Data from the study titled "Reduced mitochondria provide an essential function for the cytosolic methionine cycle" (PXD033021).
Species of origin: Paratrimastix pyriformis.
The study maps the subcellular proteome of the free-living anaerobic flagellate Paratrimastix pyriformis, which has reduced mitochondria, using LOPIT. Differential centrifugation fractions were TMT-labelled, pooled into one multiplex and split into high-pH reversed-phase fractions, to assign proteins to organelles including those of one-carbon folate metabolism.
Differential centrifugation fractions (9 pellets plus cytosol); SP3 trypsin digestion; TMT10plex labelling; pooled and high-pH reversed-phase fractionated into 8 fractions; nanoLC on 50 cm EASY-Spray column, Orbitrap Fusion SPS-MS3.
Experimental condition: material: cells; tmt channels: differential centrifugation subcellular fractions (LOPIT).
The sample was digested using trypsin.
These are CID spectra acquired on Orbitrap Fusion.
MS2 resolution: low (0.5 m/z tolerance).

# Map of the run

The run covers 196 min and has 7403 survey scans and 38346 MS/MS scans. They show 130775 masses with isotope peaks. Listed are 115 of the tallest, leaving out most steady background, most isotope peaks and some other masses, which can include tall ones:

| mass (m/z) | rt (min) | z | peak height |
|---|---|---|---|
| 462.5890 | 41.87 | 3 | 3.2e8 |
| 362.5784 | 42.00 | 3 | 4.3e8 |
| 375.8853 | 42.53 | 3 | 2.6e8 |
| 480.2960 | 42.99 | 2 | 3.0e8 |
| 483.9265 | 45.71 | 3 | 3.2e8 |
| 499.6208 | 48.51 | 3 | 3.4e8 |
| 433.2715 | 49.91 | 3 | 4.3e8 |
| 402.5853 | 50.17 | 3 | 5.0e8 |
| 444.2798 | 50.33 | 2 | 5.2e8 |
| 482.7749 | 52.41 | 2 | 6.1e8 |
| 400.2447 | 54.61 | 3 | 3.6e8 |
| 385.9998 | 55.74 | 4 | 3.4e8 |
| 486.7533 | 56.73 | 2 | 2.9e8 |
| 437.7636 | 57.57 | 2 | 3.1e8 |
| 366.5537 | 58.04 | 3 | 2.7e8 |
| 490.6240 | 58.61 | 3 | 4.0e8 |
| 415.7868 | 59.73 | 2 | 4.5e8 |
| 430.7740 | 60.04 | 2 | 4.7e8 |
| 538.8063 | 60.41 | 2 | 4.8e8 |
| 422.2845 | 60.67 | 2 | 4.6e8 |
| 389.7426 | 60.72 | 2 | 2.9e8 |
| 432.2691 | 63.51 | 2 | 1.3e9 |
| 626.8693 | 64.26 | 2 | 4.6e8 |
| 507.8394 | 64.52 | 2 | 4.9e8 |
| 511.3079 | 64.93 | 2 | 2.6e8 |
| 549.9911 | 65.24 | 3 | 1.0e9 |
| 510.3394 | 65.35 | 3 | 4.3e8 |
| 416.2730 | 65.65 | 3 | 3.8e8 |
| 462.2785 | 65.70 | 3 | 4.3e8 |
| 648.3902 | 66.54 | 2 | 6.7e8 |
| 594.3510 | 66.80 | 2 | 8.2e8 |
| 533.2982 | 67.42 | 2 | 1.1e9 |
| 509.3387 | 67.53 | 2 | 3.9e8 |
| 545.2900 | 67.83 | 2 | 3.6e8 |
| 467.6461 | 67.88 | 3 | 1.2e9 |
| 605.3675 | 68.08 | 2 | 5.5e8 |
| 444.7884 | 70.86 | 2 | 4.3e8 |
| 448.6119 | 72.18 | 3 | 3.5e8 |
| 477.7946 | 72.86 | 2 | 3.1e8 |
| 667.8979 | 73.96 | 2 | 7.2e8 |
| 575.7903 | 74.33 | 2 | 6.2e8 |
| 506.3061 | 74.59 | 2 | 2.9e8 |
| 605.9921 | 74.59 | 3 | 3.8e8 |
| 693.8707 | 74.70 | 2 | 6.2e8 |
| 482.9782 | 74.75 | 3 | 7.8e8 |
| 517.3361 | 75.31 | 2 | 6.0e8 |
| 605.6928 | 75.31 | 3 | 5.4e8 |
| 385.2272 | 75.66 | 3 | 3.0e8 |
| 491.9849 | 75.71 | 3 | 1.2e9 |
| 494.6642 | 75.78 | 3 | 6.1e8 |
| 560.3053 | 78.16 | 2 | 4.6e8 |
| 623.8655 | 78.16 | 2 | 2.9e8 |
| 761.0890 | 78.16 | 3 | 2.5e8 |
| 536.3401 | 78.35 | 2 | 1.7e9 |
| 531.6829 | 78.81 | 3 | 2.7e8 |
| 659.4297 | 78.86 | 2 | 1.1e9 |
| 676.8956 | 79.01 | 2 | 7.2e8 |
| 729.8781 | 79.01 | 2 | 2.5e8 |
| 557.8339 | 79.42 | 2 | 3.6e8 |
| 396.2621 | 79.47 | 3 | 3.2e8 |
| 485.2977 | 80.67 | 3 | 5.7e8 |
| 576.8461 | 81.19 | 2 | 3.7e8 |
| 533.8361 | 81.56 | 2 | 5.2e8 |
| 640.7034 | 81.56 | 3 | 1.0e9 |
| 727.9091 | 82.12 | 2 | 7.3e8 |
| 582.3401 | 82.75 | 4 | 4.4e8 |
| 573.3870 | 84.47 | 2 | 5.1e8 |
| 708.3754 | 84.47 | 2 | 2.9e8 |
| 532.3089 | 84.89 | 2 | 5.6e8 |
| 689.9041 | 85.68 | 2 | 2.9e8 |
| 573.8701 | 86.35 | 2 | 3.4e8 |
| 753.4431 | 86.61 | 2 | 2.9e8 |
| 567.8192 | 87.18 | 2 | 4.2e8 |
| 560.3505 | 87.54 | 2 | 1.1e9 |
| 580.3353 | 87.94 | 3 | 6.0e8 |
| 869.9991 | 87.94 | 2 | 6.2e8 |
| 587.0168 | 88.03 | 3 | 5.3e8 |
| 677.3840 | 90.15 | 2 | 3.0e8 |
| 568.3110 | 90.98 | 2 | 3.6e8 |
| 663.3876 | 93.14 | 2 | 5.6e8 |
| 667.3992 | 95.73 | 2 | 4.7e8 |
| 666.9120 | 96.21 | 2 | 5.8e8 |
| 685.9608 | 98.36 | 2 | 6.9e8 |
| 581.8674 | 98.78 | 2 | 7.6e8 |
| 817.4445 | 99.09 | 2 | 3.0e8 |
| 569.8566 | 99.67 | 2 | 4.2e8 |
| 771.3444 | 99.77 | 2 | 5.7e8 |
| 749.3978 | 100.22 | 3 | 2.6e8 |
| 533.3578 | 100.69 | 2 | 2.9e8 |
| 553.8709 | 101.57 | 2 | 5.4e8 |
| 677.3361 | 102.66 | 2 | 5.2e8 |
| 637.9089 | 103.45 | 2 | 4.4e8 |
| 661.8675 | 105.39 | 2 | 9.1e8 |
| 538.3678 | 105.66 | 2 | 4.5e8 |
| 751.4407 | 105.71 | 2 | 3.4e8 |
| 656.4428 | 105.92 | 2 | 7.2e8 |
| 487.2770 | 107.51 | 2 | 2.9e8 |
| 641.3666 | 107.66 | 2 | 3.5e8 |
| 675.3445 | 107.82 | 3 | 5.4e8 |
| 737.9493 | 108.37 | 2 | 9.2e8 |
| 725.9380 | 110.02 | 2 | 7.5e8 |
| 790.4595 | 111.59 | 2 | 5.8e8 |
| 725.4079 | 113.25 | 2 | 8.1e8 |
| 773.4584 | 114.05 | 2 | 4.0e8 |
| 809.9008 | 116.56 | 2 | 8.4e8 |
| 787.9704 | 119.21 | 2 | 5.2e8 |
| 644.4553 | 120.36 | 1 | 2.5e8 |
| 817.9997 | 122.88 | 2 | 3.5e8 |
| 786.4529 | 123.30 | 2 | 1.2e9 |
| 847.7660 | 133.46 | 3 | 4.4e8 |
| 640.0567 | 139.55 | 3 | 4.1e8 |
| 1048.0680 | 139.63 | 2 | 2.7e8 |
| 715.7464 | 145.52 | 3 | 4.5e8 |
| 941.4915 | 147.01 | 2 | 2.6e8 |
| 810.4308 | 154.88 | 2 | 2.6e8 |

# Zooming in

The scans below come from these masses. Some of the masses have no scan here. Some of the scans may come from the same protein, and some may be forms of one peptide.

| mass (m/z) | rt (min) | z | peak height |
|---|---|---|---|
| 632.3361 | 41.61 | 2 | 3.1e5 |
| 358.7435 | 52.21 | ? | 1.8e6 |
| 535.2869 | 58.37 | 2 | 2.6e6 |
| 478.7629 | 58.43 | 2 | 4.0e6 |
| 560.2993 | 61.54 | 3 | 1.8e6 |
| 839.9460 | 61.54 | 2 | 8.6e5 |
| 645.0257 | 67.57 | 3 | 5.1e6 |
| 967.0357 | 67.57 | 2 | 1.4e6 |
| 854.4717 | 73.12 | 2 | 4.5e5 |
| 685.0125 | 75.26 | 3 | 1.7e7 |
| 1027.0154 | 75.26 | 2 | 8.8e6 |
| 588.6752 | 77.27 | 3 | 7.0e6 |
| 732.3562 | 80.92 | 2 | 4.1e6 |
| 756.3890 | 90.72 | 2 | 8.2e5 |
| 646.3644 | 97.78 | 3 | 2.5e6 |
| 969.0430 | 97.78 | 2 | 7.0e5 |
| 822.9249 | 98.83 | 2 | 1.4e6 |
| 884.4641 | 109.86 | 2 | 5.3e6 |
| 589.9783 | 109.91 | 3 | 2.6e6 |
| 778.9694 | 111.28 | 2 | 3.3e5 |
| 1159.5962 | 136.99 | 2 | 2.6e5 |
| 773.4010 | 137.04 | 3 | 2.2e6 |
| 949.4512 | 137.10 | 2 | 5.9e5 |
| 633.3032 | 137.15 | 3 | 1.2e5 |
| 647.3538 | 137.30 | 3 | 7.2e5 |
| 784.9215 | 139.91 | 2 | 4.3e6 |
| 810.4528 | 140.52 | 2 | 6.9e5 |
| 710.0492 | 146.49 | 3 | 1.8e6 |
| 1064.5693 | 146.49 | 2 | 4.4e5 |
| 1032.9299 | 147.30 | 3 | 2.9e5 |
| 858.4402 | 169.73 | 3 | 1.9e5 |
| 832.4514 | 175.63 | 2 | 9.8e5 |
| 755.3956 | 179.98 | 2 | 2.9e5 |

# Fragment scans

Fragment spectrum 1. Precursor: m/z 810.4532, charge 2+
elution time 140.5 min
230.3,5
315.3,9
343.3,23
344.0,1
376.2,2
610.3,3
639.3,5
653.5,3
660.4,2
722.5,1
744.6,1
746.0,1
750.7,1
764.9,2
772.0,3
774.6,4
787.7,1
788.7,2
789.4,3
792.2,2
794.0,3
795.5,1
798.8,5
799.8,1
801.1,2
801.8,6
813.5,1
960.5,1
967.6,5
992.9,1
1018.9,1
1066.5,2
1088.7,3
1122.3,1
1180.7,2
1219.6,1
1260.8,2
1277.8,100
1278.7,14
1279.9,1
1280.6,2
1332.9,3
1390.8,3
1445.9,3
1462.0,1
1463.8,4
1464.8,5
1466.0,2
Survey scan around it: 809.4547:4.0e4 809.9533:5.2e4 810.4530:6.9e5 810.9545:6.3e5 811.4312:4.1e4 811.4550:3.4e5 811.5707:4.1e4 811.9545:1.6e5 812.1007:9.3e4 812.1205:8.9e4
Annotation: {"967.6": "y7", "1066.5": "y8 +V", "1277.8": "y10 +PN", "639.3": "y10(2+)", "343.3": "b1 +[TMT6plex]-I", "653.5": "b4 +PNV", "1088.7": "b7 +C[Carbamidomethyl]FQ", "1332.9": "b9 +ML", "1445.9": "b10 +L", "1260.8": "y10-NH3", "315.3": "a1", "1278.7": "y10+i"}
Assignment: [TMT6plex]-IPNVC[Carbamidomethyl]FQMLLR
Match confidence: almost certain

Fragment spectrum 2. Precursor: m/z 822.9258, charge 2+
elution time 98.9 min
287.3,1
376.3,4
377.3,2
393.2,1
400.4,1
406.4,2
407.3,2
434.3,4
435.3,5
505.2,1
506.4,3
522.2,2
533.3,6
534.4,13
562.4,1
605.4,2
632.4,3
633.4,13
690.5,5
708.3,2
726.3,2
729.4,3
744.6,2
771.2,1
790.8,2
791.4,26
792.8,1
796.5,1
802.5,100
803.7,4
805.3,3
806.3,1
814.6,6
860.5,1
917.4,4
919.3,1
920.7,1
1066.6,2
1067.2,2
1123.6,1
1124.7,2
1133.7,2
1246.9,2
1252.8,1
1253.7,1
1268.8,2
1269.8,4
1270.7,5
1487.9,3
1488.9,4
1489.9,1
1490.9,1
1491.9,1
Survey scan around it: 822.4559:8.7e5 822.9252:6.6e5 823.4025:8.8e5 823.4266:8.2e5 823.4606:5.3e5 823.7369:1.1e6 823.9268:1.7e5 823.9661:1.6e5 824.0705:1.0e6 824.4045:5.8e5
Annotation: {"376.3": "y1 +K[TMT6plex]", "1269.8": "b8"}
Assignment: [TMT6plex]-YEGFWQNDK[TMT6plex]
Match confidence: highly likely

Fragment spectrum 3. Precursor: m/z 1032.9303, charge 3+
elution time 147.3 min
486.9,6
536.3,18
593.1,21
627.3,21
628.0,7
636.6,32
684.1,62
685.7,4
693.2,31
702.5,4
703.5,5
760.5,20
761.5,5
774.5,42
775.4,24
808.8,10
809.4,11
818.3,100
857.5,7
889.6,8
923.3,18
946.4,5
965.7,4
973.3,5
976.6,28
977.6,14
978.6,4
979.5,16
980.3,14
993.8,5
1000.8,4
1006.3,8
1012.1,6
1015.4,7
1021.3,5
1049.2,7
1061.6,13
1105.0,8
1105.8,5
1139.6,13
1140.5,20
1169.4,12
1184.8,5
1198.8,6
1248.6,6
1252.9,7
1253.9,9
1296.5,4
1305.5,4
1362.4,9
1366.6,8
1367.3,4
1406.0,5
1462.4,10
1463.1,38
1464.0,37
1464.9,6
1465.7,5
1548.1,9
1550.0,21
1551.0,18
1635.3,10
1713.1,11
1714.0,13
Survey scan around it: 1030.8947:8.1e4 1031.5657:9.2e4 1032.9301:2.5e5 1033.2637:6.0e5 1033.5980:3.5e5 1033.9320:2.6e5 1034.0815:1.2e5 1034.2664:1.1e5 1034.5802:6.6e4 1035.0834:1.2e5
Annotation: {"703.5": "y6", "760.5": "y7 +G", "889.6": "y8 +E", "976.6": "y9 +S", "1139.6": "y10 +Y", "486.9": "b5(2+)", "536.3": "b6(2+) +V", "1184.8": "b7 +L", "593.1": "b7(2+)", "636.6": "b8(2+) +S", "693.2": "b9(2+) +L", "1548.1": "b10 +Y", "774.5": "b10(2+)", "818.3": "b11(2+) +S", "923.3": "b13(2+) +PI", "979.5": "b14(2+) +L", "1061.6": "b15(2+) +Y", "1105.0": "b16(2+) +S", "1169.4": "b17(2+) +E", "1253.9": "b8-H2O", "1714.0": "b12-H2O", "761.5": "y7+i", "977.6": "y9+i"}
Assignment: [TMT6plex]-K[TMT6plex]INASVLSLYSPILYSEGTLNSIR
Match confidence: almost certain

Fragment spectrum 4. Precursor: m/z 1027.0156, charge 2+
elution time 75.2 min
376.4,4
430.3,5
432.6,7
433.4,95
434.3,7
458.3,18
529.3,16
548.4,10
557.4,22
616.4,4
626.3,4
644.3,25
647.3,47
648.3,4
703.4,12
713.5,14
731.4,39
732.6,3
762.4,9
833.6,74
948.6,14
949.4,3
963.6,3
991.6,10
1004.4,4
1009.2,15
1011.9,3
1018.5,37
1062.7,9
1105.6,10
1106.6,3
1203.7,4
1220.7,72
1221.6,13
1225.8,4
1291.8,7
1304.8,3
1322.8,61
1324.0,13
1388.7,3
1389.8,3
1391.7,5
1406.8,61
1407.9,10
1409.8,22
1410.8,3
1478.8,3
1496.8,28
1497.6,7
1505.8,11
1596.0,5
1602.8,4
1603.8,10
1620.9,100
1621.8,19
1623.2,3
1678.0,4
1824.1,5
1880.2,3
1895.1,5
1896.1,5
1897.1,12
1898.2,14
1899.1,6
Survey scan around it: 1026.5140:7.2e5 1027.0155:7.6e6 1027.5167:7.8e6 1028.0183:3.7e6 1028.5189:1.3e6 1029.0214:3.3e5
Annotation: {"376.4": "y1 +K[TMT6plex]", "433.4": "y2 +G", "548.4": "y3 +D", "647.3": "y4 +V", "762.4": "y5 +D", "833.6": "y6 +A", "948.6": "y7 +D", "1062.7": "y8 +N", "1225.8": "y9 +Y", "1322.8": "y10 +P", "1409.8": "y11 +S", "1496.8": "y12 +S", "1596.0": "y13 +V", "458.3": "b3 +[TMT6plex]-GGN", "557.4": "b4 +V", "644.3": "b5 +S", "731.4": "b6 +S", "991.6": "b8 +PY", "1105.6": "b9 +N", "1220.7": "b10 +D", "1291.8": "b11 +A", "1406.8": "b12 +D", "1505.8": "b13 +V", "1620.9": "b14 +D", "1678.0": "b15 +G", "1304.8": "y10-H2O", "1391.7": "y11-H2O", "1478.8": "y12-H2O", "626.3": "b5-H2O", "713.5": "b6-H2O", "1203.7": "b10-NH3", "1388.7": "b12-H2O", "1389.8": "b12-NH3", "1602.8": "b14-H2O", "1603.8": "b14-NH3", "430.3": "a3", "529.3": "a4", "616.4": "a5", "703.4": "a6", "963.6": "a8", "1018.5": "prec-H2O(2+)", "434.3": "y2+i", "648.3": "y4+i", "732.6": "b6+i", "949.4": "y7+i", "1106.6": "b9+i", "1221.6": "b10+i", "1407.9": "b12+i", "1410.8": "y11+i", "1497.6": "y12+i", "1621.8": "b14+i"}
Assignment: [TMT6plex]-GGNVSSPYNDADVDGK[TMT6plex]
Match confidence: almost certain

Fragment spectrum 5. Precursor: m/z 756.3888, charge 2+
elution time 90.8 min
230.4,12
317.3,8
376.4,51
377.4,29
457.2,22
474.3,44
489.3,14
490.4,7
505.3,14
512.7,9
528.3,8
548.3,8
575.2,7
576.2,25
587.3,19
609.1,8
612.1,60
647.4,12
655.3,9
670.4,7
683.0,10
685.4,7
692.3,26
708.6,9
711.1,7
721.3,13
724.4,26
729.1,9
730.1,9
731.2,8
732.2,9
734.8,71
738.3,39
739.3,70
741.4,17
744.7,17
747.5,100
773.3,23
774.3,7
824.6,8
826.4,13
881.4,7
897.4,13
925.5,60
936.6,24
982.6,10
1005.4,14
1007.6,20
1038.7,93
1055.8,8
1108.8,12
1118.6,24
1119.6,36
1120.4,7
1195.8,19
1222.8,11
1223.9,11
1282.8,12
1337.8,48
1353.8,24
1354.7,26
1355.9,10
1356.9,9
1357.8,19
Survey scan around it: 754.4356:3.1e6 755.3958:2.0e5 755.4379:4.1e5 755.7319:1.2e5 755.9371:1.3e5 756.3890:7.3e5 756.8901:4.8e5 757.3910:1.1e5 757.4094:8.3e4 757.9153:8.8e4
Annotation: {"474.3": "y4", "587.3": "y5 +L", "773.3": "y6 +W", "936.6": "y7 +Y", "1007.6": "y8 +A", "1108.8": "y9 +T", "1195.8": "y10 +S", "317.3": "b1 +[TMT6plex]-S", "505.3": "b3 +ST", "576.2": "b4 +A", "739.3": "b5 +Y", "925.5": "b6 +W", "1038.7": "b7 +L", "1222.8": "b9 +PS", "1337.8": "b10 +D", "376.4": "a2", "548.3": "a4", "747.5": "prec-H2O(2+)", "774.3": "y6+i"}
Assignment: [TMT6plex]-SSTAYWLPSDR
Match confidence: almost certain

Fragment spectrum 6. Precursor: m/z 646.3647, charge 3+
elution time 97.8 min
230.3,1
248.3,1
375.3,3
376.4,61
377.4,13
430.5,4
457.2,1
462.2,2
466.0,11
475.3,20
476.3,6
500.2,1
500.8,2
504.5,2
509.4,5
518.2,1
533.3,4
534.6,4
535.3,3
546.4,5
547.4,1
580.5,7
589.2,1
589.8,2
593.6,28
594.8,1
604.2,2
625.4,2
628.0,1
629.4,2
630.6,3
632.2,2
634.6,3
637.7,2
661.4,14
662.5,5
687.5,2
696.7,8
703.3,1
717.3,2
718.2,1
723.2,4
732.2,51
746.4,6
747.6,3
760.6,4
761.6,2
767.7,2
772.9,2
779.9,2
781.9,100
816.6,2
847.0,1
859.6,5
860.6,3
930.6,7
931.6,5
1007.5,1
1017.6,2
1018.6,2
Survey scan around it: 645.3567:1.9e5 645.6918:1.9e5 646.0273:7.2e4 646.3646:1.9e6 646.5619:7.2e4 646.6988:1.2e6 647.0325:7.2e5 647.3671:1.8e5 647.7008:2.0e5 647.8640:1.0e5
Annotation: {"376.4": "y1 +K[TMT6plex]", "475.3": "y2 +V", "661.4": "y4 +DA", "760.6": "y5 +V", "1007.5": "y7 +SC[Carbamidomethyl]", "746.4": "b6", "859.6": "b7 +L", "430.5": "b7(2+)", "930.6": "b8 +A", "466.0": "b8(2+)", "1017.6": "b9 +S", "509.4": "b9(2+)", "732.2": "b13(2+)", "781.9": "b14(2+) +V", "629.4": "b5-H2O", "696.7": "y11(2+) or b12(2+)", "377.4": "y1+i", "476.3": "y2+i", "662.5": "y4+i", "747.6": "b6+i", "761.6": "y5+i", "860.6": "b7+i", "931.6": "b8+i"}
Assignment: [TMT6plex]-AGTSTVLASC[Carbamidomethyl]VDAVK[TMT6plex]
Match confidence: almost certain

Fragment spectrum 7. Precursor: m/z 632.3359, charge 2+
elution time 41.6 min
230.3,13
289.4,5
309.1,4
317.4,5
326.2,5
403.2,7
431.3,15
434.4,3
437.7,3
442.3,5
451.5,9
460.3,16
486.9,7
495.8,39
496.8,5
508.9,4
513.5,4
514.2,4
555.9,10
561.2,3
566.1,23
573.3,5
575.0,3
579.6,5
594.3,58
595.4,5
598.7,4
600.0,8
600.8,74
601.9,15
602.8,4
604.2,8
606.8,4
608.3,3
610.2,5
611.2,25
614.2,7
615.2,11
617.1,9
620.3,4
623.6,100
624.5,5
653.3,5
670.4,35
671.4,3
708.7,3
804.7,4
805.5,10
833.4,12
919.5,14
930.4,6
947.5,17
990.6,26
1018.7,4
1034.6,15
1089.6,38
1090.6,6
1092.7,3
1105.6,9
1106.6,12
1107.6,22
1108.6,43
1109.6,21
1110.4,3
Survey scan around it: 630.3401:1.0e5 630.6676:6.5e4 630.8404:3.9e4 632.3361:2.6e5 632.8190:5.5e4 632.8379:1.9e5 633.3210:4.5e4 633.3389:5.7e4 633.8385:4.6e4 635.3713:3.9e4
Annotation: {"230.3": "y4(2+)", "573.3": "y5 +N", "670.4": "y6 +P", "833.4": "y7 +Y", "947.5": "y8 +N", "317.4": "b1 +[TMT6plex]-S", "431.3": "b2 +N", "594.3": "b3 +Y", "805.5": "b5 +PN", "919.5": "b6 +N", "990.6": "b7 +A", "1089.6": "b8 +V", "442.3": "y4-NH3", "653.3": "y6-NH3", "289.4": "a1", "403.2": "a2", "623.6": "prec-H2O(2+)", "595.4": "b3+i", "671.4": "y6+i", "1090.6": "b8+i"}
Assignment: [TMT6plex]-SNYPNNAVR
Match confidence: almost certain

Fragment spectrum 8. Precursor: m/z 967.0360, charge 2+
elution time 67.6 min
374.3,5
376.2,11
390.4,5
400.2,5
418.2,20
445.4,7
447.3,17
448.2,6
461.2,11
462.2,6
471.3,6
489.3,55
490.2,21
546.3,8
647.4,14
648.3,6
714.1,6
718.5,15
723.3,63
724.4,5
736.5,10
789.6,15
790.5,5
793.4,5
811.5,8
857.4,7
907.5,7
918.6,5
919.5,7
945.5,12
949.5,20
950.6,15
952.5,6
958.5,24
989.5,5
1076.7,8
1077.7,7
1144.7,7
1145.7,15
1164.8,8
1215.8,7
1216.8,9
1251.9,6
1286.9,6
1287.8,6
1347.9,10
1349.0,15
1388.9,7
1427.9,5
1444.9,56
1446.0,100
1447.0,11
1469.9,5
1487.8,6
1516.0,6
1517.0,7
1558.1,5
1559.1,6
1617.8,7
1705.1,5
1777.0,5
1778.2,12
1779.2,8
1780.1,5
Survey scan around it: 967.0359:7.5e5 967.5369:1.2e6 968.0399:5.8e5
Annotation: {"376.2": "y1 +K[TMT6plex]", "447.3": "y2 +A", "546.3": "y3 +V", "647.4": "y4 +T", "718.5": "y5 +A", "789.6": "y6 +A", "918.6": "y7 +E", "989.5": "y8 +A", "1076.7": "y9 +S", "1347.9": "y12 +PSS", "1444.9": "y13 +P", "723.3": "y13(2+)", "1516.0": "y14 +A", "418.2": "b2 +[TMT6plex]-ST", "489.3": "b3 +A", "857.4": "b7", "1144.7": "b10 +SAE", "1215.8": "b11 +A", "1558.1": "b15", "1145.7": "y10-H2O", "1427.9": "y13-NH3", "400.2": "b2-H2O", "471.3": "b3-H2O", "390.4": "a2", "461.2": "a3", "448.2": "y2+i", "490.2": "b3+i", "648.3": "y4+i", "790.5": "y6+i"}
Assignment: [TMT6plex]-STAPPSSSAEAATVAK[TMT6plex]
Match confidence: almost certain

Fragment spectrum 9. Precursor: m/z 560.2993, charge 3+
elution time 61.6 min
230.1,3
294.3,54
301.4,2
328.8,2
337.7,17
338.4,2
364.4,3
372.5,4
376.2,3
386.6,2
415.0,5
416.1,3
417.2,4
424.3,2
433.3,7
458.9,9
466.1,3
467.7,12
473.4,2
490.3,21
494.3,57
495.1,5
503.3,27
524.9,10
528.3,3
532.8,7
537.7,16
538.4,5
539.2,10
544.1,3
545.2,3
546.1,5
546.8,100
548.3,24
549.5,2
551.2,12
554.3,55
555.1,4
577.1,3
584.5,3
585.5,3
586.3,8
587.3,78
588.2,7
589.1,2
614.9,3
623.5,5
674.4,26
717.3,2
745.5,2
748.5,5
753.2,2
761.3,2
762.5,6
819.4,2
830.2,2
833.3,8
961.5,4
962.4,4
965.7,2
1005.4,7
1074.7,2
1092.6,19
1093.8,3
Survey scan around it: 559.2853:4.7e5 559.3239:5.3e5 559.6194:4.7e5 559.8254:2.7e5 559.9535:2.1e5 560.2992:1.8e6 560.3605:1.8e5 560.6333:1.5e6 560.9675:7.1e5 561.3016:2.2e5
Annotation: {"376.2": "y1 +K[TMT6plex]", "433.3": "y2 +G", "490.3": "y3 +G", "587.3": "y4 +P", "294.3": "y4(2+)", "674.4": "y5 +S", "337.7": "y5(2+)", "745.5": "y6 +A", "833.3": "b6", "417.2": "b6(2+)", "467.7": "b7(2+) +T", "1005.4": "b8 +A", "503.3": "b8(2+)", "1092.6": "b9 +S", "546.8": "b9(2+)", "458.9": "b7-H2O(2+)", "494.3": "b8-H2O(2+)", "537.7": "b9-H2O(2+)", "586.3": "b10-H2O(2+)", "548.3": "a3", "554.3": "prec-H2O(3+)", "588.2": "y4+i", "1093.8": "b9+i"}
Assignment: [TMT6plex]-ADC[Carbamidomethyl]SVATASPGGK[TMT6plex]
Match confidence: almost certain

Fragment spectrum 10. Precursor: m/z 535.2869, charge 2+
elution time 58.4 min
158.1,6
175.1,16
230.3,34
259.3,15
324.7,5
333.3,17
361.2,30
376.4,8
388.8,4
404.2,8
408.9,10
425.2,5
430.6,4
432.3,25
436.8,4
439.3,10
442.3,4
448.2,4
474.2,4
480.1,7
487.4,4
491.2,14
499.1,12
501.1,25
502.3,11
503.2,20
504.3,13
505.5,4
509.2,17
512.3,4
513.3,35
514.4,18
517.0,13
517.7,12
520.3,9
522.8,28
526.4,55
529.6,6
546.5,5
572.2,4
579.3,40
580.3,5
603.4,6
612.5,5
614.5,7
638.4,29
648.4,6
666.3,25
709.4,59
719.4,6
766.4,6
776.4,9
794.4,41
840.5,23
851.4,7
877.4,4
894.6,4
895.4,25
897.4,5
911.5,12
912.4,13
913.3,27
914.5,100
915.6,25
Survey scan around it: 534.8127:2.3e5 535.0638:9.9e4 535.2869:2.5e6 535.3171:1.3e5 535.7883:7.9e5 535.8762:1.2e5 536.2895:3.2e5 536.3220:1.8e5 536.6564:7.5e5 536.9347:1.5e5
Annotation: {"175.1": "y1 +R", "491.2": "y4 +SQT", "638.4": "y5 +F", "709.4": "y6 +A", "361.2": "b1 +[TMT6plex]-M", "432.3": "b2 +A", "579.3": "b3 +F", "666.3": "b4 +S", "794.4": "b5 +Q", "895.4": "b6 +T", "158.1": "y1-NH3", "474.2": "y4-NH3", "648.4": "b4-H2O", "776.4": "b5-H2O", "877.4": "b6-H2O", "333.3": "a1", "766.4": "a5", "526.4": "prec-H2O(2+)", "580.3": "b3+i"}
Assignment: [TMT6plex]-MAFSQTR
Match confidence: almost certain

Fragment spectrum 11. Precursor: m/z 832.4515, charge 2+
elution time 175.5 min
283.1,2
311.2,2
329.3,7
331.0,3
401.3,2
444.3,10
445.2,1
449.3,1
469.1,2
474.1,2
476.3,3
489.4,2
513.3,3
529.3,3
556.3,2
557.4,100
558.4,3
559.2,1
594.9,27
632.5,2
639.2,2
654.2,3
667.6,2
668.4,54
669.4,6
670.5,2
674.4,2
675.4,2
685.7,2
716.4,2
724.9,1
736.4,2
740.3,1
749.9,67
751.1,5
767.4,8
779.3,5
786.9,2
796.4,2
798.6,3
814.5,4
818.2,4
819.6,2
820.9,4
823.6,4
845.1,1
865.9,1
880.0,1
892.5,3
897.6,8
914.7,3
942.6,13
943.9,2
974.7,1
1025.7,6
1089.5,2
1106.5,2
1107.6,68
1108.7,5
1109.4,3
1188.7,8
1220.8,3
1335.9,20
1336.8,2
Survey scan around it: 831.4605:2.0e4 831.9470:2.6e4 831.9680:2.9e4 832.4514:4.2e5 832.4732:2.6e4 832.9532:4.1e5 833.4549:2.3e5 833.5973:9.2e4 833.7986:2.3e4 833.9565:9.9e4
Annotation: none made
Assignment: unknown

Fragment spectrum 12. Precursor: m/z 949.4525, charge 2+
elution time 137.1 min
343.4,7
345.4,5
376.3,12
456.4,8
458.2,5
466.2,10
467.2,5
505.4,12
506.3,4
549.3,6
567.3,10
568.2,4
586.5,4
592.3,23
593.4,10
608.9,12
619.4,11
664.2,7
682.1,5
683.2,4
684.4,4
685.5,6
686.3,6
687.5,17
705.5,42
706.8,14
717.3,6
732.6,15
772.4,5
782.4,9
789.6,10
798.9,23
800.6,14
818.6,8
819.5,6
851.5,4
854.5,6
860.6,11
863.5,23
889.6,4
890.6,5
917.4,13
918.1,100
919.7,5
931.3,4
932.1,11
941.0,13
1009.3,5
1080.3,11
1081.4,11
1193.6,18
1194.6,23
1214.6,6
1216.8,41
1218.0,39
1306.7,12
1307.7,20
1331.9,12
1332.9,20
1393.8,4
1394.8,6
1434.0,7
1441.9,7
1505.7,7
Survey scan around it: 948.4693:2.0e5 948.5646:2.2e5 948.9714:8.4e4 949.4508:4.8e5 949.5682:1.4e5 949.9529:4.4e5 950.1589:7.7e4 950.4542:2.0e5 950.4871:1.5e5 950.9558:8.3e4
Annotation: {"376.3": "y1 +K[TMT6plex]", "505.4": "y2 +E", "592.3": "y3 +S", "705.5": "y4 +L", "818.6": "y5 +I", "889.6": "y6 +A", "1216.8": "y9 +PDD", "608.9": "y9(2+)", "1331.9": "y10 +D", "798.9": "y12(2+) +YT", "466.2": "b3 +[Acetyl]-MEY", "567.3": "b4 +T", "1009.3": "b8", "1080.3": "b9 +A", "1193.6": "b10 +I", "1306.7": "b11 +L", "1393.8": "b12 +S", "687.5": "y4-H2O", "800.6": "y5-H2O", "789.6": "y12-H2O(2+)", "549.3": "b4-H2O", "664.2": "b5-H2O", "506.3": "y2+i", "568.2": "b4+i", "593.4": "y3+i", "1218.0": "y9+i"}
Assignment: [Acetyl]-MEYTDPDDAILSEK[TMT6plex]
Match confidence: almost certain

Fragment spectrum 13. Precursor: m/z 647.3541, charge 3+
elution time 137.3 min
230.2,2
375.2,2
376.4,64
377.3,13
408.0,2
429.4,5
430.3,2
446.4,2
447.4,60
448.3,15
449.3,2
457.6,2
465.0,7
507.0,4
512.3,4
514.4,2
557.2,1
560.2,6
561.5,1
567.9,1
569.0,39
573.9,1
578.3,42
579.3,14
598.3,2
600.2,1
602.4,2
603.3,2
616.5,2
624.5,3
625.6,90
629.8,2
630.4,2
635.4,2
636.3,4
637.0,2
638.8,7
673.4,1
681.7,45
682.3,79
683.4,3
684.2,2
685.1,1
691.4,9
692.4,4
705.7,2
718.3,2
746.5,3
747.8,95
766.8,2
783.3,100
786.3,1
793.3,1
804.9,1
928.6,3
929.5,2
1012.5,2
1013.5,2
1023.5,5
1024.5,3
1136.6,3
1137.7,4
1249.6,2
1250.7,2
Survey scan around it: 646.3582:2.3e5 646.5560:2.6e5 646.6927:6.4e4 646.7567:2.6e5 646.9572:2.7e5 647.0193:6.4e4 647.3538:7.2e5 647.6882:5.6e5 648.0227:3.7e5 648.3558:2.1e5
Annotation: {"376.4": "y1 +K[TMT6plex]", "447.4": "y2 +A", "578.3": "y3 +M", "691.4": "y4 +L", "1023.5": "b6", "512.3": "b6(2+)", "1136.6": "b7 +L", "569.0": "b7(2+)", "1249.6": "b8 +L", "625.6": "b8(2+)", "682.3": "b9(2+) +L", "747.8": "b10(2+) +M", "783.3": "b11(2+) +A", "429.4": "y2-H2O", "616.5": "b8-H2O(2+)", "377.3": "y1+i", "430.3": "y2-H2O+i", "448.3": "y2+i", "579.3": "y3+i", "692.4": "y4+i", "1024.5": "b6+i"}
Assignment: [TMT6plex]-EQDYEELLLMAK[TMT6plex]
Match confidence: almost certain

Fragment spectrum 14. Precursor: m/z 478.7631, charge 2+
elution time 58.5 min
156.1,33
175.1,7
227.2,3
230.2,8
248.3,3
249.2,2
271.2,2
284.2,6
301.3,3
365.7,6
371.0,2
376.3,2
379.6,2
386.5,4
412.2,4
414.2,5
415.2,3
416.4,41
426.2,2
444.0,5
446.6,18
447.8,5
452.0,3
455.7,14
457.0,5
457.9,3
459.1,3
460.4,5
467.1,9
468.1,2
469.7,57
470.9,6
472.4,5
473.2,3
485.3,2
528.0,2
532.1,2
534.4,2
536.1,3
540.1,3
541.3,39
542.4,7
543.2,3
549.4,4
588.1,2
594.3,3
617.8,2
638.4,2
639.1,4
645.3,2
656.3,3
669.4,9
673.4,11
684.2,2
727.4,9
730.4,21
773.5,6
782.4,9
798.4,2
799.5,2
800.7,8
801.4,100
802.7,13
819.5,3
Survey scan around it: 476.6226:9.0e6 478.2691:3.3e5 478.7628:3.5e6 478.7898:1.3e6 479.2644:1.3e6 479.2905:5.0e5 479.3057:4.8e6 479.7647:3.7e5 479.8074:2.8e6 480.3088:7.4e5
Annotation: {"156.1": "y1 +H", "227.2": "y2 +A", "284.2": "y3 +G", "656.3": "y7", "301.3": "b1 +[TMT6plex]-A", "414.2": "b2 +I", "485.3": "b3 +A", "542.4": "b4 +G", "673.4": "b5 +M", "730.4": "b6 +G", "801.4": "b7 +A", "773.5": "a7", "469.7": "prec-H2O(2+)"}
Assignment: [TMT6plex]-AIAGMGAH
Match confidence: almost certain

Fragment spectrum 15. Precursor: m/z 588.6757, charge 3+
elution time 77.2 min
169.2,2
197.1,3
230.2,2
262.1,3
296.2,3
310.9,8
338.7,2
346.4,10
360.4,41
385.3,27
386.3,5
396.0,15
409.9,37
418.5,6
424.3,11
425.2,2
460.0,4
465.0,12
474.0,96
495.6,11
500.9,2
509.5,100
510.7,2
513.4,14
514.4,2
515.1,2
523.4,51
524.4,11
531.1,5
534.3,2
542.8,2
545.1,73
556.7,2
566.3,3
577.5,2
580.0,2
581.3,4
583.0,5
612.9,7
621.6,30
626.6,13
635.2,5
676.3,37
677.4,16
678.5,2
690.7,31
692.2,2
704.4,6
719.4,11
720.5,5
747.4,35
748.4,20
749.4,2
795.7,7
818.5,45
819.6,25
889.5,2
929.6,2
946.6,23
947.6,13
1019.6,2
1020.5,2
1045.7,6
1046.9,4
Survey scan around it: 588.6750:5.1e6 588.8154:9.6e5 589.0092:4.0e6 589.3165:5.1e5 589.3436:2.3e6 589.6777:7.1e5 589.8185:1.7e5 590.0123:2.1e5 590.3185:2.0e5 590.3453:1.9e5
Annotation: {"385.3": "y3 +PLR", "513.4": "y4 +Q", "676.3": "y5 +Y", "338.7": "y5(2+)", "747.4": "y6 +A", "1045.7": "y9 +VQA", "621.6": "y11(2+) +PV", "424.3": "b2 +[TMT6plex]-GH", "262.1": "b3(2+) +V", "310.9": "b4(2+) +P", "719.4": "b5 +V", "360.4": "b5(2+)", "509.5": "b8(2+) +VQA", "545.1": "b9(2+) +A", "626.6": "b10(2+) +Y", "690.7": "b11(2+) +Q", "795.7": "b13(2+) +PL", "409.9": "y7(2+) or b6(2+)", "465.0": "b7-H2O(2+) or y8-H2O(2+)", "474.0": "y8(2+) or b7(2+)", "523.4": "b3 or y9(2+)", "818.5": "y7 or b6", "946.6": "b7 or y8", "386.3": "y3+i", "425.2": "b2+i", "514.4": "y4+i", "677.4": "y5+i", "720.5": "b5+i", "748.4": "y6+i", "1046.9": "y9+i"}
Assignment: [TMT6plex]-GHVPVVQAAYQPLR
Match confidence: almost certain

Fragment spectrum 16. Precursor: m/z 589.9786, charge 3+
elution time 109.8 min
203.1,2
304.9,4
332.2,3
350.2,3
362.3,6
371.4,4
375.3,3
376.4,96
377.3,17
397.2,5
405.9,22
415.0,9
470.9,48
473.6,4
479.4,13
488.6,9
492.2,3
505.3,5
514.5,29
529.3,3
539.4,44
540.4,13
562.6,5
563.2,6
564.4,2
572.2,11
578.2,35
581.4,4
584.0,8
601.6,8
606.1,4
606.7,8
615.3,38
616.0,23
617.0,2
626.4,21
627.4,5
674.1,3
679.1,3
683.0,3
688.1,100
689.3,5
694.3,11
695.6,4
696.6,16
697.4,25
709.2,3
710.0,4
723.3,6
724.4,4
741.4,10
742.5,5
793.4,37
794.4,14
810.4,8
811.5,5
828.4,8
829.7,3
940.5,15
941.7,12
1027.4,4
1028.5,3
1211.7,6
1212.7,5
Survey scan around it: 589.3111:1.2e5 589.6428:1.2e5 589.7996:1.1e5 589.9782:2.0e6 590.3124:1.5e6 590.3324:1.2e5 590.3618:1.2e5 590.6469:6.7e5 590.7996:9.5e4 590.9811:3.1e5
Annotation: {"376.4": "y1 +K[TMT6plex]", "539.4": "y2 +Y", "626.4": "y3 +S", "741.4": "y4 +D", "371.4": "y4(2+)", "828.4": "y5 +S", "415.0": "y5(2+)", "488.6": "y6(2+) +F", "492.2": "b2 +[TMT6plex]-YV", "694.3": "b4 +SD", "793.4": "b5 +V", "397.2": "b5(2+)", "940.5": "b6 +F", "470.9": "b6(2+)", "1027.4": "b7 +S", "514.5": "b7(2+)", "572.2": "b8(2+) +D", "615.3": "b9(2+) +S", "696.6": "b10(2+) +Y", "723.3": "y4-H2O", "810.4": "y5-H2O", "405.9": "y5-H2O(2+)", "479.4": "y6-H2O(2+)", "505.3": "b7-H2O(2+)", "1211.7": "b9-H2O", "688.1": "b10-H2O(2+) or y10(2+)", "377.3": "y1+i", "540.4": "y2+i", "627.4": "y3+i", "742.5": "y4+i", "794.4": "b5+i", "1028.5": "b7+i", "1212.7": "b9-H2O+i"}
Assignment: [TMT6plex]-YVSDVFSDSYK[TMT6plex]
Match confidence: almost certain

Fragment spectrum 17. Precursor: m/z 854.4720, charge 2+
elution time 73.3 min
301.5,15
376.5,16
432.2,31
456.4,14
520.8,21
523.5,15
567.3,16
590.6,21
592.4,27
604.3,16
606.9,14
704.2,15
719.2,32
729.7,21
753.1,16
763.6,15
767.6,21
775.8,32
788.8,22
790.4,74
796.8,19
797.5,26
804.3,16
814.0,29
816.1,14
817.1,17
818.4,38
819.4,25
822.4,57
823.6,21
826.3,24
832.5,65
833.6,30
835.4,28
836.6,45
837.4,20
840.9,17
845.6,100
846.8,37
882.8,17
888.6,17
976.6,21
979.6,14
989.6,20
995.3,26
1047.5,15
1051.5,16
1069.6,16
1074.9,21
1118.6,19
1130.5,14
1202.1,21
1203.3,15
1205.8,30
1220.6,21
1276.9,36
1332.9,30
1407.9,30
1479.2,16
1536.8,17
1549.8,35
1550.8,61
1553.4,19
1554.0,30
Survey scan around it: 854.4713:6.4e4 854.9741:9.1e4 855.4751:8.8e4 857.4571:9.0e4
Annotation: {"376.5": "y1 +K[TMT6plex]", "590.6": "y3 +LT", "976.6": "y6 +QEE", "1205.8": "y8 +TQ", "1276.9": "y9 +A", "1407.9": "y10 +M", "301.5": "b1 +[TMT6plex]-A", "432.2": "b2 +M", "604.3": "b4 +AT", "989.6": "b7 +QQE", "1118.6": "b8 +E", "1332.9": "b10 +LT", "845.6": "prec-H2O(2+)"}
Assignment: [TMT6plex]-AMATQQEELTK[TMT6plex]
Match confidence: almost certain

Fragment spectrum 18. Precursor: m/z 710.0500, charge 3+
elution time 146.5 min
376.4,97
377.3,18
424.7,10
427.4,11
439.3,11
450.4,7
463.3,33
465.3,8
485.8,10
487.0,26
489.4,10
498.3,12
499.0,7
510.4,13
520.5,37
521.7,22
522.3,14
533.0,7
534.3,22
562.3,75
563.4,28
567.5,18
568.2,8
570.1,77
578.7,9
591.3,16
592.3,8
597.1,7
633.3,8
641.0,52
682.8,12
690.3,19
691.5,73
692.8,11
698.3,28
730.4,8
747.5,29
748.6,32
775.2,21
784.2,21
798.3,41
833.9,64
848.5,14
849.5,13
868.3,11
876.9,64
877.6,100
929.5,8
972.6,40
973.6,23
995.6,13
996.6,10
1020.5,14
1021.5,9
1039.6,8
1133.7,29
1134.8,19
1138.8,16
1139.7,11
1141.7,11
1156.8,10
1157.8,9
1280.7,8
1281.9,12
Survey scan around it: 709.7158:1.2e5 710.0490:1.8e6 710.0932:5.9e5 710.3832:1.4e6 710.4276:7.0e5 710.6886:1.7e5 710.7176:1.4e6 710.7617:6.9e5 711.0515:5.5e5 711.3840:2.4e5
Annotation: {"376.4": "y1 +K[TMT6plex]", "562.3": "y2 +W", "690.3": "y3 +Q", "747.5": "y4 +G", "848.5": "y5 +T", "995.6": "y6 +F", "498.3": "y6(2+)", "591.3": "b3 +[TMT6plex]-LTF", "1020.5": "b7", "1133.7": "b8 +I", "567.5": "b8(2+)", "1280.7": "b9 +F", "641.0": "b9(2+)", "691.5": "b10(2+) +T", "784.2": "b12(2+) +GQ", "876.9": "b13(2+) +W", "730.4": "y4-NH3", "377.3": "y1+i", "592.3": "b3+i", "996.6": "y6+i", "1021.5": "b7+i", "1134.8": "b8+i"}
Assignment: [TMT6plex]-LTFPDGC[Carbamidomethyl]IFTGQWK[TMT6plex]
Match confidence: almost certain

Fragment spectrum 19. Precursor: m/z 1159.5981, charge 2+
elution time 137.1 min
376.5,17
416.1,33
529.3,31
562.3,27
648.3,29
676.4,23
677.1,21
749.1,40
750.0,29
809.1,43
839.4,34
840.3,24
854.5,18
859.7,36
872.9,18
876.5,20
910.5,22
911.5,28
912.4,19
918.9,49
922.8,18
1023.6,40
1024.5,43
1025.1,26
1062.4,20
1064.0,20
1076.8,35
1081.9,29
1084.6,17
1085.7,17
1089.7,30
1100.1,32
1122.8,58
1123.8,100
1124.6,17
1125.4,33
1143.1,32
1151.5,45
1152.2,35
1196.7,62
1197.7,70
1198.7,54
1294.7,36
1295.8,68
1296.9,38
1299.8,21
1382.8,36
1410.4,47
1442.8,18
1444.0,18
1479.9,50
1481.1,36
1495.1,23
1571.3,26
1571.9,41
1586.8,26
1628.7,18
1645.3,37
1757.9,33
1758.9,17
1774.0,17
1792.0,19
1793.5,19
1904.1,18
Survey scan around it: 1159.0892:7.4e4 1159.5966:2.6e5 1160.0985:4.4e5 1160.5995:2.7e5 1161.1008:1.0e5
Annotation: {"376.5": "y1 +K[TMT6plex]", "562.3": "y2 +W", "876.5": "y5 +QGE", "1023.6": "y6 +F", "1122.8": "y7 +V", "1294.7": "y9 +GD", "1479.9": "y11 +AN", "416.1": "b2 +[TMT6plex]-GE", "529.3": "b3 +L", "676.4": "b4 +F", "839.4": "b5 +Y", "910.5": "b6 +A", "1024.5": "b7 +N", "1196.7": "b9 +GD", "1295.8": "b10 +V", "1442.8": "b11 +F", "648.3": "y9(2+) or a4", "1151.5": "prec-NH3(2+)", "1296.9": "b10+i", "1444.0": "b11+i"}
Assignment: [TMT6plex]-GELFYANGDVFQGEWK[TMT6plex]
Match confidence: almost certain

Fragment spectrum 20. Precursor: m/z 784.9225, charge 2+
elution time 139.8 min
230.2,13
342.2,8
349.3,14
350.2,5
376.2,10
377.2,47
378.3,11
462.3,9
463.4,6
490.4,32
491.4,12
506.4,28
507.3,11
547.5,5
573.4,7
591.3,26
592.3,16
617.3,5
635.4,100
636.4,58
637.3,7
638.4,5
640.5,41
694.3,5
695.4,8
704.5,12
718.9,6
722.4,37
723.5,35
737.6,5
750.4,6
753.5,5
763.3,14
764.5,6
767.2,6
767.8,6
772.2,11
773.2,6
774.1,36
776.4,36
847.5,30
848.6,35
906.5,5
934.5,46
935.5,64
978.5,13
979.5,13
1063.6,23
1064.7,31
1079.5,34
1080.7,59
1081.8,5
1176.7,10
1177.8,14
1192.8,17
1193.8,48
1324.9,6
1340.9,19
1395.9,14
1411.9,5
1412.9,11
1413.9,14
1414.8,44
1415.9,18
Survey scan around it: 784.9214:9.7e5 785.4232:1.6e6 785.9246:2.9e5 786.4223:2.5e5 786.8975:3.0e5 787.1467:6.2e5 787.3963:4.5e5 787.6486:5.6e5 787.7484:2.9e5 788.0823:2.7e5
Annotation: {"506.4": "y4", "635.4": "y5 +E", "750.4": "y6 +D", "847.5": "y7 +P", "978.5": "y8 +M", "1079.5": "y9 +T", "1192.8": "y10 +I", "377.2": "b1 +[TMT6plex]-F", "490.4": "b2 +I", "591.3": "b3 +T", "722.4": "b4 +M", "934.5": "b6 +PD", "1063.6": "b7 +E", "1176.7": "b8 +I", "617.3": "y5-H2O", "573.4": "b3-H2O", "704.5": "b4-H2O", "349.3": "a1", "462.3": "a2", "694.3": "a4", "906.5": "a6", "776.4": "prec-H2O(2+)", "378.3": "b1+i", "491.4": "b2+i", "507.3": "y4+i"}
Assignment: [TMT6plex]-FITMPDEIFAR
Match confidence: almost certain

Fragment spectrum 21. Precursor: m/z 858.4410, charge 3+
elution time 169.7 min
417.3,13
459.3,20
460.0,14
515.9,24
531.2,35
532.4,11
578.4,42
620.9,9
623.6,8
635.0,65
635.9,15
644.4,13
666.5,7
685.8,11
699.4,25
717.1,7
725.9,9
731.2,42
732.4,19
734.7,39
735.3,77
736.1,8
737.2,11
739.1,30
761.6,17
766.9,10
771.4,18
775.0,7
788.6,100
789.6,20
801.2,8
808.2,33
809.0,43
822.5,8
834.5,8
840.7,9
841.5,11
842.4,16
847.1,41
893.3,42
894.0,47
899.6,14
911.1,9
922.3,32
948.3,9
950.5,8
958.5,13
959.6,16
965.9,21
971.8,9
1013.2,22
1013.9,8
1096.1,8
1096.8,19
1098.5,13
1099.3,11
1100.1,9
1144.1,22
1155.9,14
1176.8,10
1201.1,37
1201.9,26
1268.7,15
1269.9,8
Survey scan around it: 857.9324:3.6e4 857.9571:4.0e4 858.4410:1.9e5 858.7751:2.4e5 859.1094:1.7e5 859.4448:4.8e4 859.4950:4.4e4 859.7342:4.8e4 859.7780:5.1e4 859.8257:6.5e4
Annotation: {"417.3": "y3 +ELR", "531.2": "y4 +N", "644.4": "y5 +L", "731.2": "y6 +S", "788.6": "y7 +G", "958.5": "y9 +VA", "1098.5": "b7", "1268.7": "b9 +GI", "699.4": "b10(2+) +E", "735.3": "b11(2+) +A", "808.2": "b12(2+) +F", "893.3": "b14(2+) +VA", "922.3": "b15(2+) +G", "965.9": "b16(2+) +S", "771.4": "y7-NH3", "841.5": "y8-H2O", "842.4": "y8-NH3", "725.9": "b11-H2O(2+)", "532.4": "y4+i", "732.4": "y6+i", "789.6": "y7+i", "1269.9": "b9+i"}
Assignment: [TMT6plex]-QFAYC[Carbamidomethyl]AQGIEAFVAGSLNELR
Match confidence: almost certain

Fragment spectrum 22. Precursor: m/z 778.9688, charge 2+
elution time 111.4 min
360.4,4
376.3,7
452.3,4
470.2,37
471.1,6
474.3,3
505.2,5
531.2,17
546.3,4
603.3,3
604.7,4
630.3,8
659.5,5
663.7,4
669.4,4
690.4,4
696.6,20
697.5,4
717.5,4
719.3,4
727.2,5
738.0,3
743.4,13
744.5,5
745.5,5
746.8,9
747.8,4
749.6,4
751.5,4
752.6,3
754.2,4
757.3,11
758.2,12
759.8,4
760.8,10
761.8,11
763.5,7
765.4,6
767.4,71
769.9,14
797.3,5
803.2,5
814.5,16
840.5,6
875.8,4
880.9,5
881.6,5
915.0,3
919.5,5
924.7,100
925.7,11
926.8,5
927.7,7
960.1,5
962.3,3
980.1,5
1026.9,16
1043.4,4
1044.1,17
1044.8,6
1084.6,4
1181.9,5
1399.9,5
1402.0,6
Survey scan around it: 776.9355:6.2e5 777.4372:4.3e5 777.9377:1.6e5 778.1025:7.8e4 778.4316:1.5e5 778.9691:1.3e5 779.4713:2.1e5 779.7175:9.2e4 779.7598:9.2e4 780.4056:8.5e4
Annotation: {"376.3": "y1 +K[TMT6plex]", "505.2": "y2 +E", "717.5": "y4 +LV", "814.5": "y5 +P", "927.7": "y6 +L", "1026.9": "y7 +V", "531.2": "b3 +[TMT6plex]-EGD", "630.3": "b4 +V", "743.4": "b5 +L", "840.5": "b6 +P", "769.9": "prec-H2O(2+)", "744.5": "b5+i"}
Assignment: [TMT6plex]-EGDVLPLVEK[TMT6plex]
Match confidence: almost certain

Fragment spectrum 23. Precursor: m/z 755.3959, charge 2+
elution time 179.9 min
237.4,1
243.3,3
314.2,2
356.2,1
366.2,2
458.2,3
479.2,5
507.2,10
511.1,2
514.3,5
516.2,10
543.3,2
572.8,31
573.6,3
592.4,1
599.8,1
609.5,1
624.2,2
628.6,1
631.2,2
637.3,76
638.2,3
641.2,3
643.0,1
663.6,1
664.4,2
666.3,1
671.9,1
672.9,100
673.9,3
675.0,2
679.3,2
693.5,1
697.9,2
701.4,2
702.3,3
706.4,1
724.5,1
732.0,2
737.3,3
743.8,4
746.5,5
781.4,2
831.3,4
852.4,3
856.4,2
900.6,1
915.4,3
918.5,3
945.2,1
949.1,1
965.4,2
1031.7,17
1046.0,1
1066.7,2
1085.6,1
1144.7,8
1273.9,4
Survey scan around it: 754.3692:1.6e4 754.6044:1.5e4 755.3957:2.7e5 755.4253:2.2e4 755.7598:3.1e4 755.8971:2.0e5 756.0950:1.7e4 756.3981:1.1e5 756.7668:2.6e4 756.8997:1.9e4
Annotation: {"366.2": "y3 +EAF", "479.2": "y4 +L", "679.3": "y6 +SI", "702.3": "b5", "831.3": "b6 +E", "918.5": "b7 +S", "1031.7": "b8 +I", "1144.7": "b9 +L", "1273.9": "b10 +E", "746.5": "prec-H2O(2+)"}
Assignment: [TMT6plex]-VGNMAESILEAF
Match confidence: highly likely

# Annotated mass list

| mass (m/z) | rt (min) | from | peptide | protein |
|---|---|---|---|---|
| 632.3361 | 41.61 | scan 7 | [TMT6plex]-SNYPNNAVR | acetyl-CoA carboxytransferase (A0ABQ8UHD7) |
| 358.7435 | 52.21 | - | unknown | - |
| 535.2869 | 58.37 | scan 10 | [TMT6plex]-MAFSQTR | Auxin transport protein BIG (A0ABQ8UE97) |
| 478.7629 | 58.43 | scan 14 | [TMT6plex]-AIAGMGAH | acetyl-CoA carboxytransferase (A0ABQ8UHD7) |
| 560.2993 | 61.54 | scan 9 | [TMT6plex]-ADC[Carbamidomethyl]SVATASPGGK[TMT6plex] | Uncharacterized protein (A0ABQ8UB17) |
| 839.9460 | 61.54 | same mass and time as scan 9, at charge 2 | [TMT6plex]-ADC[Carbamidomethyl]SVATASPGGK[TMT6plex] | Uncharacterized protein (A0ABQ8UB17) |
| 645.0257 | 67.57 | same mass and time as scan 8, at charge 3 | [TMT6plex]-STAPPSSSAEAATVAK[TMT6plex] | Uncharacterized protein (A0ABQ8UB17) |
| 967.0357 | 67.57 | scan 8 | [TMT6plex]-STAPPSSSAEAATVAK[TMT6plex] | Uncharacterized protein (A0ABQ8UB17) |
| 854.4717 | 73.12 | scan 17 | [TMT6plex]-AMATQQEELTK[TMT6plex] | ODAD1 central coiled coil region domain-containing protein (A0ABQ8UTX8) |
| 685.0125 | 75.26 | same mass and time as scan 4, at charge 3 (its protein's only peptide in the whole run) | [TMT6plex]-GGNVSSPYNDADVDGK[TMT6plex] | Uncharacterized protein (A0ABQ8UPZ4) (rests on one peptide) |
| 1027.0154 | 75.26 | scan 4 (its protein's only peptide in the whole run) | [TMT6plex]-GGNVSSPYNDADVDGK[TMT6plex] | Uncharacterized protein (A0ABQ8UPZ4) (rests on one peptide) |
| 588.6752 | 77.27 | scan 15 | [TMT6plex]-GHVPVVQAAYQPLR | acetyl-CoA carboxytransferase (A0ABQ8UHD7) |
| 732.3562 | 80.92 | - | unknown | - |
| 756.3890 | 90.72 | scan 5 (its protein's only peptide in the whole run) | [TMT6plex]-SSTAYWLPSDR | Cation channel sperm-associated protein subunit beta (A0ABQ8U9G5) (rests on one peptide) |
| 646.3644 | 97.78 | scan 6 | [TMT6plex]-AGTSTVLASC[Carbamidomethyl]VDAVK[TMT6plex] | Auxin transport protein BIG (A0ABQ8UE97) |
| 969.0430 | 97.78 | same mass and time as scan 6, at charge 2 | [TMT6plex]-AGTSTVLASC[Carbamidomethyl]VDAVK[TMT6plex] | Auxin transport protein BIG (A0ABQ8UE97) |
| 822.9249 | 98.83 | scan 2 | [TMT6plex]-YEGFWQNDK[TMT6plex] | Phosphatidylinositol-4-phosphate 5-kinase (A0ABQ8UMC9) |
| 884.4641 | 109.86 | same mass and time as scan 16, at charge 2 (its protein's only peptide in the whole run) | [TMT6plex]-YVSDVFSDSYK[TMT6plex] | Lightoid family protein (A0ABQ8UUV2) (rests on one peptide) |
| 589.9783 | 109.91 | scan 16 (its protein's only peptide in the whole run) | [TMT6plex]-YVSDVFSDSYK[TMT6plex] | Lightoid family protein (A0ABQ8UUV2) (rests on one peptide) |
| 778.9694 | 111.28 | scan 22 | [TMT6plex]-EGDVLPLVEK[TMT6plex] | acetyl-CoA carboxytransferase (A0ABQ8UHD7) |
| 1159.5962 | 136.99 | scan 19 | [TMT6plex]-GELFYANGDVFQGEWK[TMT6plex] | Phosphatidylinositol-4-phosphate 5-kinase (A0ABQ8UMC9) |
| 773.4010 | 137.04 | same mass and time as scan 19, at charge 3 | [TMT6plex]-GELFYANGDVFQGEWK[TMT6plex] | Phosphatidylinositol-4-phosphate 5-kinase (A0ABQ8UMC9) |
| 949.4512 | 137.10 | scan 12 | [Acetyl]-MEYTDPDDAILSEK[TMT6plex] | ODAD1 central coiled coil region domain-containing protein (A0ABQ8UTX8) |
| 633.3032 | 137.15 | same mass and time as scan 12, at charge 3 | [Acetyl]-MEYTDPDDAILSEK[TMT6plex] | ODAD1 central coiled coil region domain-containing protein (A0ABQ8UTX8) |
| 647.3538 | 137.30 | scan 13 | [TMT6plex]-EQDYEELLLMAK[TMT6plex] | ODAD1 central coiled coil region domain-containing protein (A0ABQ8UTX8) |
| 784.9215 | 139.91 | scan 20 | [TMT6plex]-FITMPDEIFAR | Auxin transport protein BIG (A0ABQ8UE97) |
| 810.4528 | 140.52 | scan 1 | [TMT6plex]-IPNVC[Carbamidomethyl]FQMLLR | acetyl-CoA carboxytransferase (A0ABQ8UHD7) |
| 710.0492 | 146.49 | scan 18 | [TMT6plex]-LTFPDGC[Carbamidomethyl]IFTGQWK[TMT6plex] | Phosphatidylinositol-4-phosphate 5-kinase (A0ABQ8UMC9) |
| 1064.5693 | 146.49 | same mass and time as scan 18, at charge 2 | [TMT6plex]-LTFPDGC[Carbamidomethyl]IFTGQWK[TMT6plex] | Phosphatidylinositol-4-phosphate 5-kinase (A0ABQ8UMC9) |
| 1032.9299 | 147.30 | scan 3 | [TMT6plex]-K[TMT6plex]INASVLSLYSPILYSEGTLNSIR | Uncharacterized protein (A0ABQ8UB17) |
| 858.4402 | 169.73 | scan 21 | [TMT6plex]-QFAYC[Carbamidomethyl]AQGIEAFVAGSLNELR | acetyl-CoA carboxytransferase (A0ABQ8UHD7) |
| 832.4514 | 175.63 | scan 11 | unknown | - |
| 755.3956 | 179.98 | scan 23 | [TMT6plex]-VGNMAESILEAF | Auxin transport protein BIG (A0ABQ8UE97) |

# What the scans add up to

- Scans 1, 7, 14, 15, 21 and 22: 6 peptides of acetyl-CoA carboxytransferase (PAPYR_5624, A0ABQ8UHD7). These scans cover residues 231-240, 551-571, 646-659, 779-789, 797-805 and 874-881 of its 1345 residues.
- Scans 2, 18 and 19: 3 peptides of Phosphatidylinositol-4-phosphate 5-kinase (PAPYR_4355, A0ABQ8UMC9). These scans cover residues 241-256, 274-282 and 311-324 of its 347 residues.
- Scans 3, 8 and 9: 3 peptides of Uncharacterized protein (PAPYR_9879, A0ABQ8UB17). These scans cover residues 311-323, 331-354 and 627-642 of its 867 residues.
- Scans 6, 10, 20 and 23: 4 peptides of Auxin transport protein BIG (PAPYR_8636, A0ABQ8UE97). These scans cover residues 102-108, 339-350, 394-408 and 610-620 of its 820 residues.
- Scans 12, 13 and 17: 3 peptides of ODAD1 central coiled coil region domain-containing protein (PAPYR_2210, A0ABQ8UTX8). These scans cover residues 1-14, 226-237 and 273-283 of its 645 residues.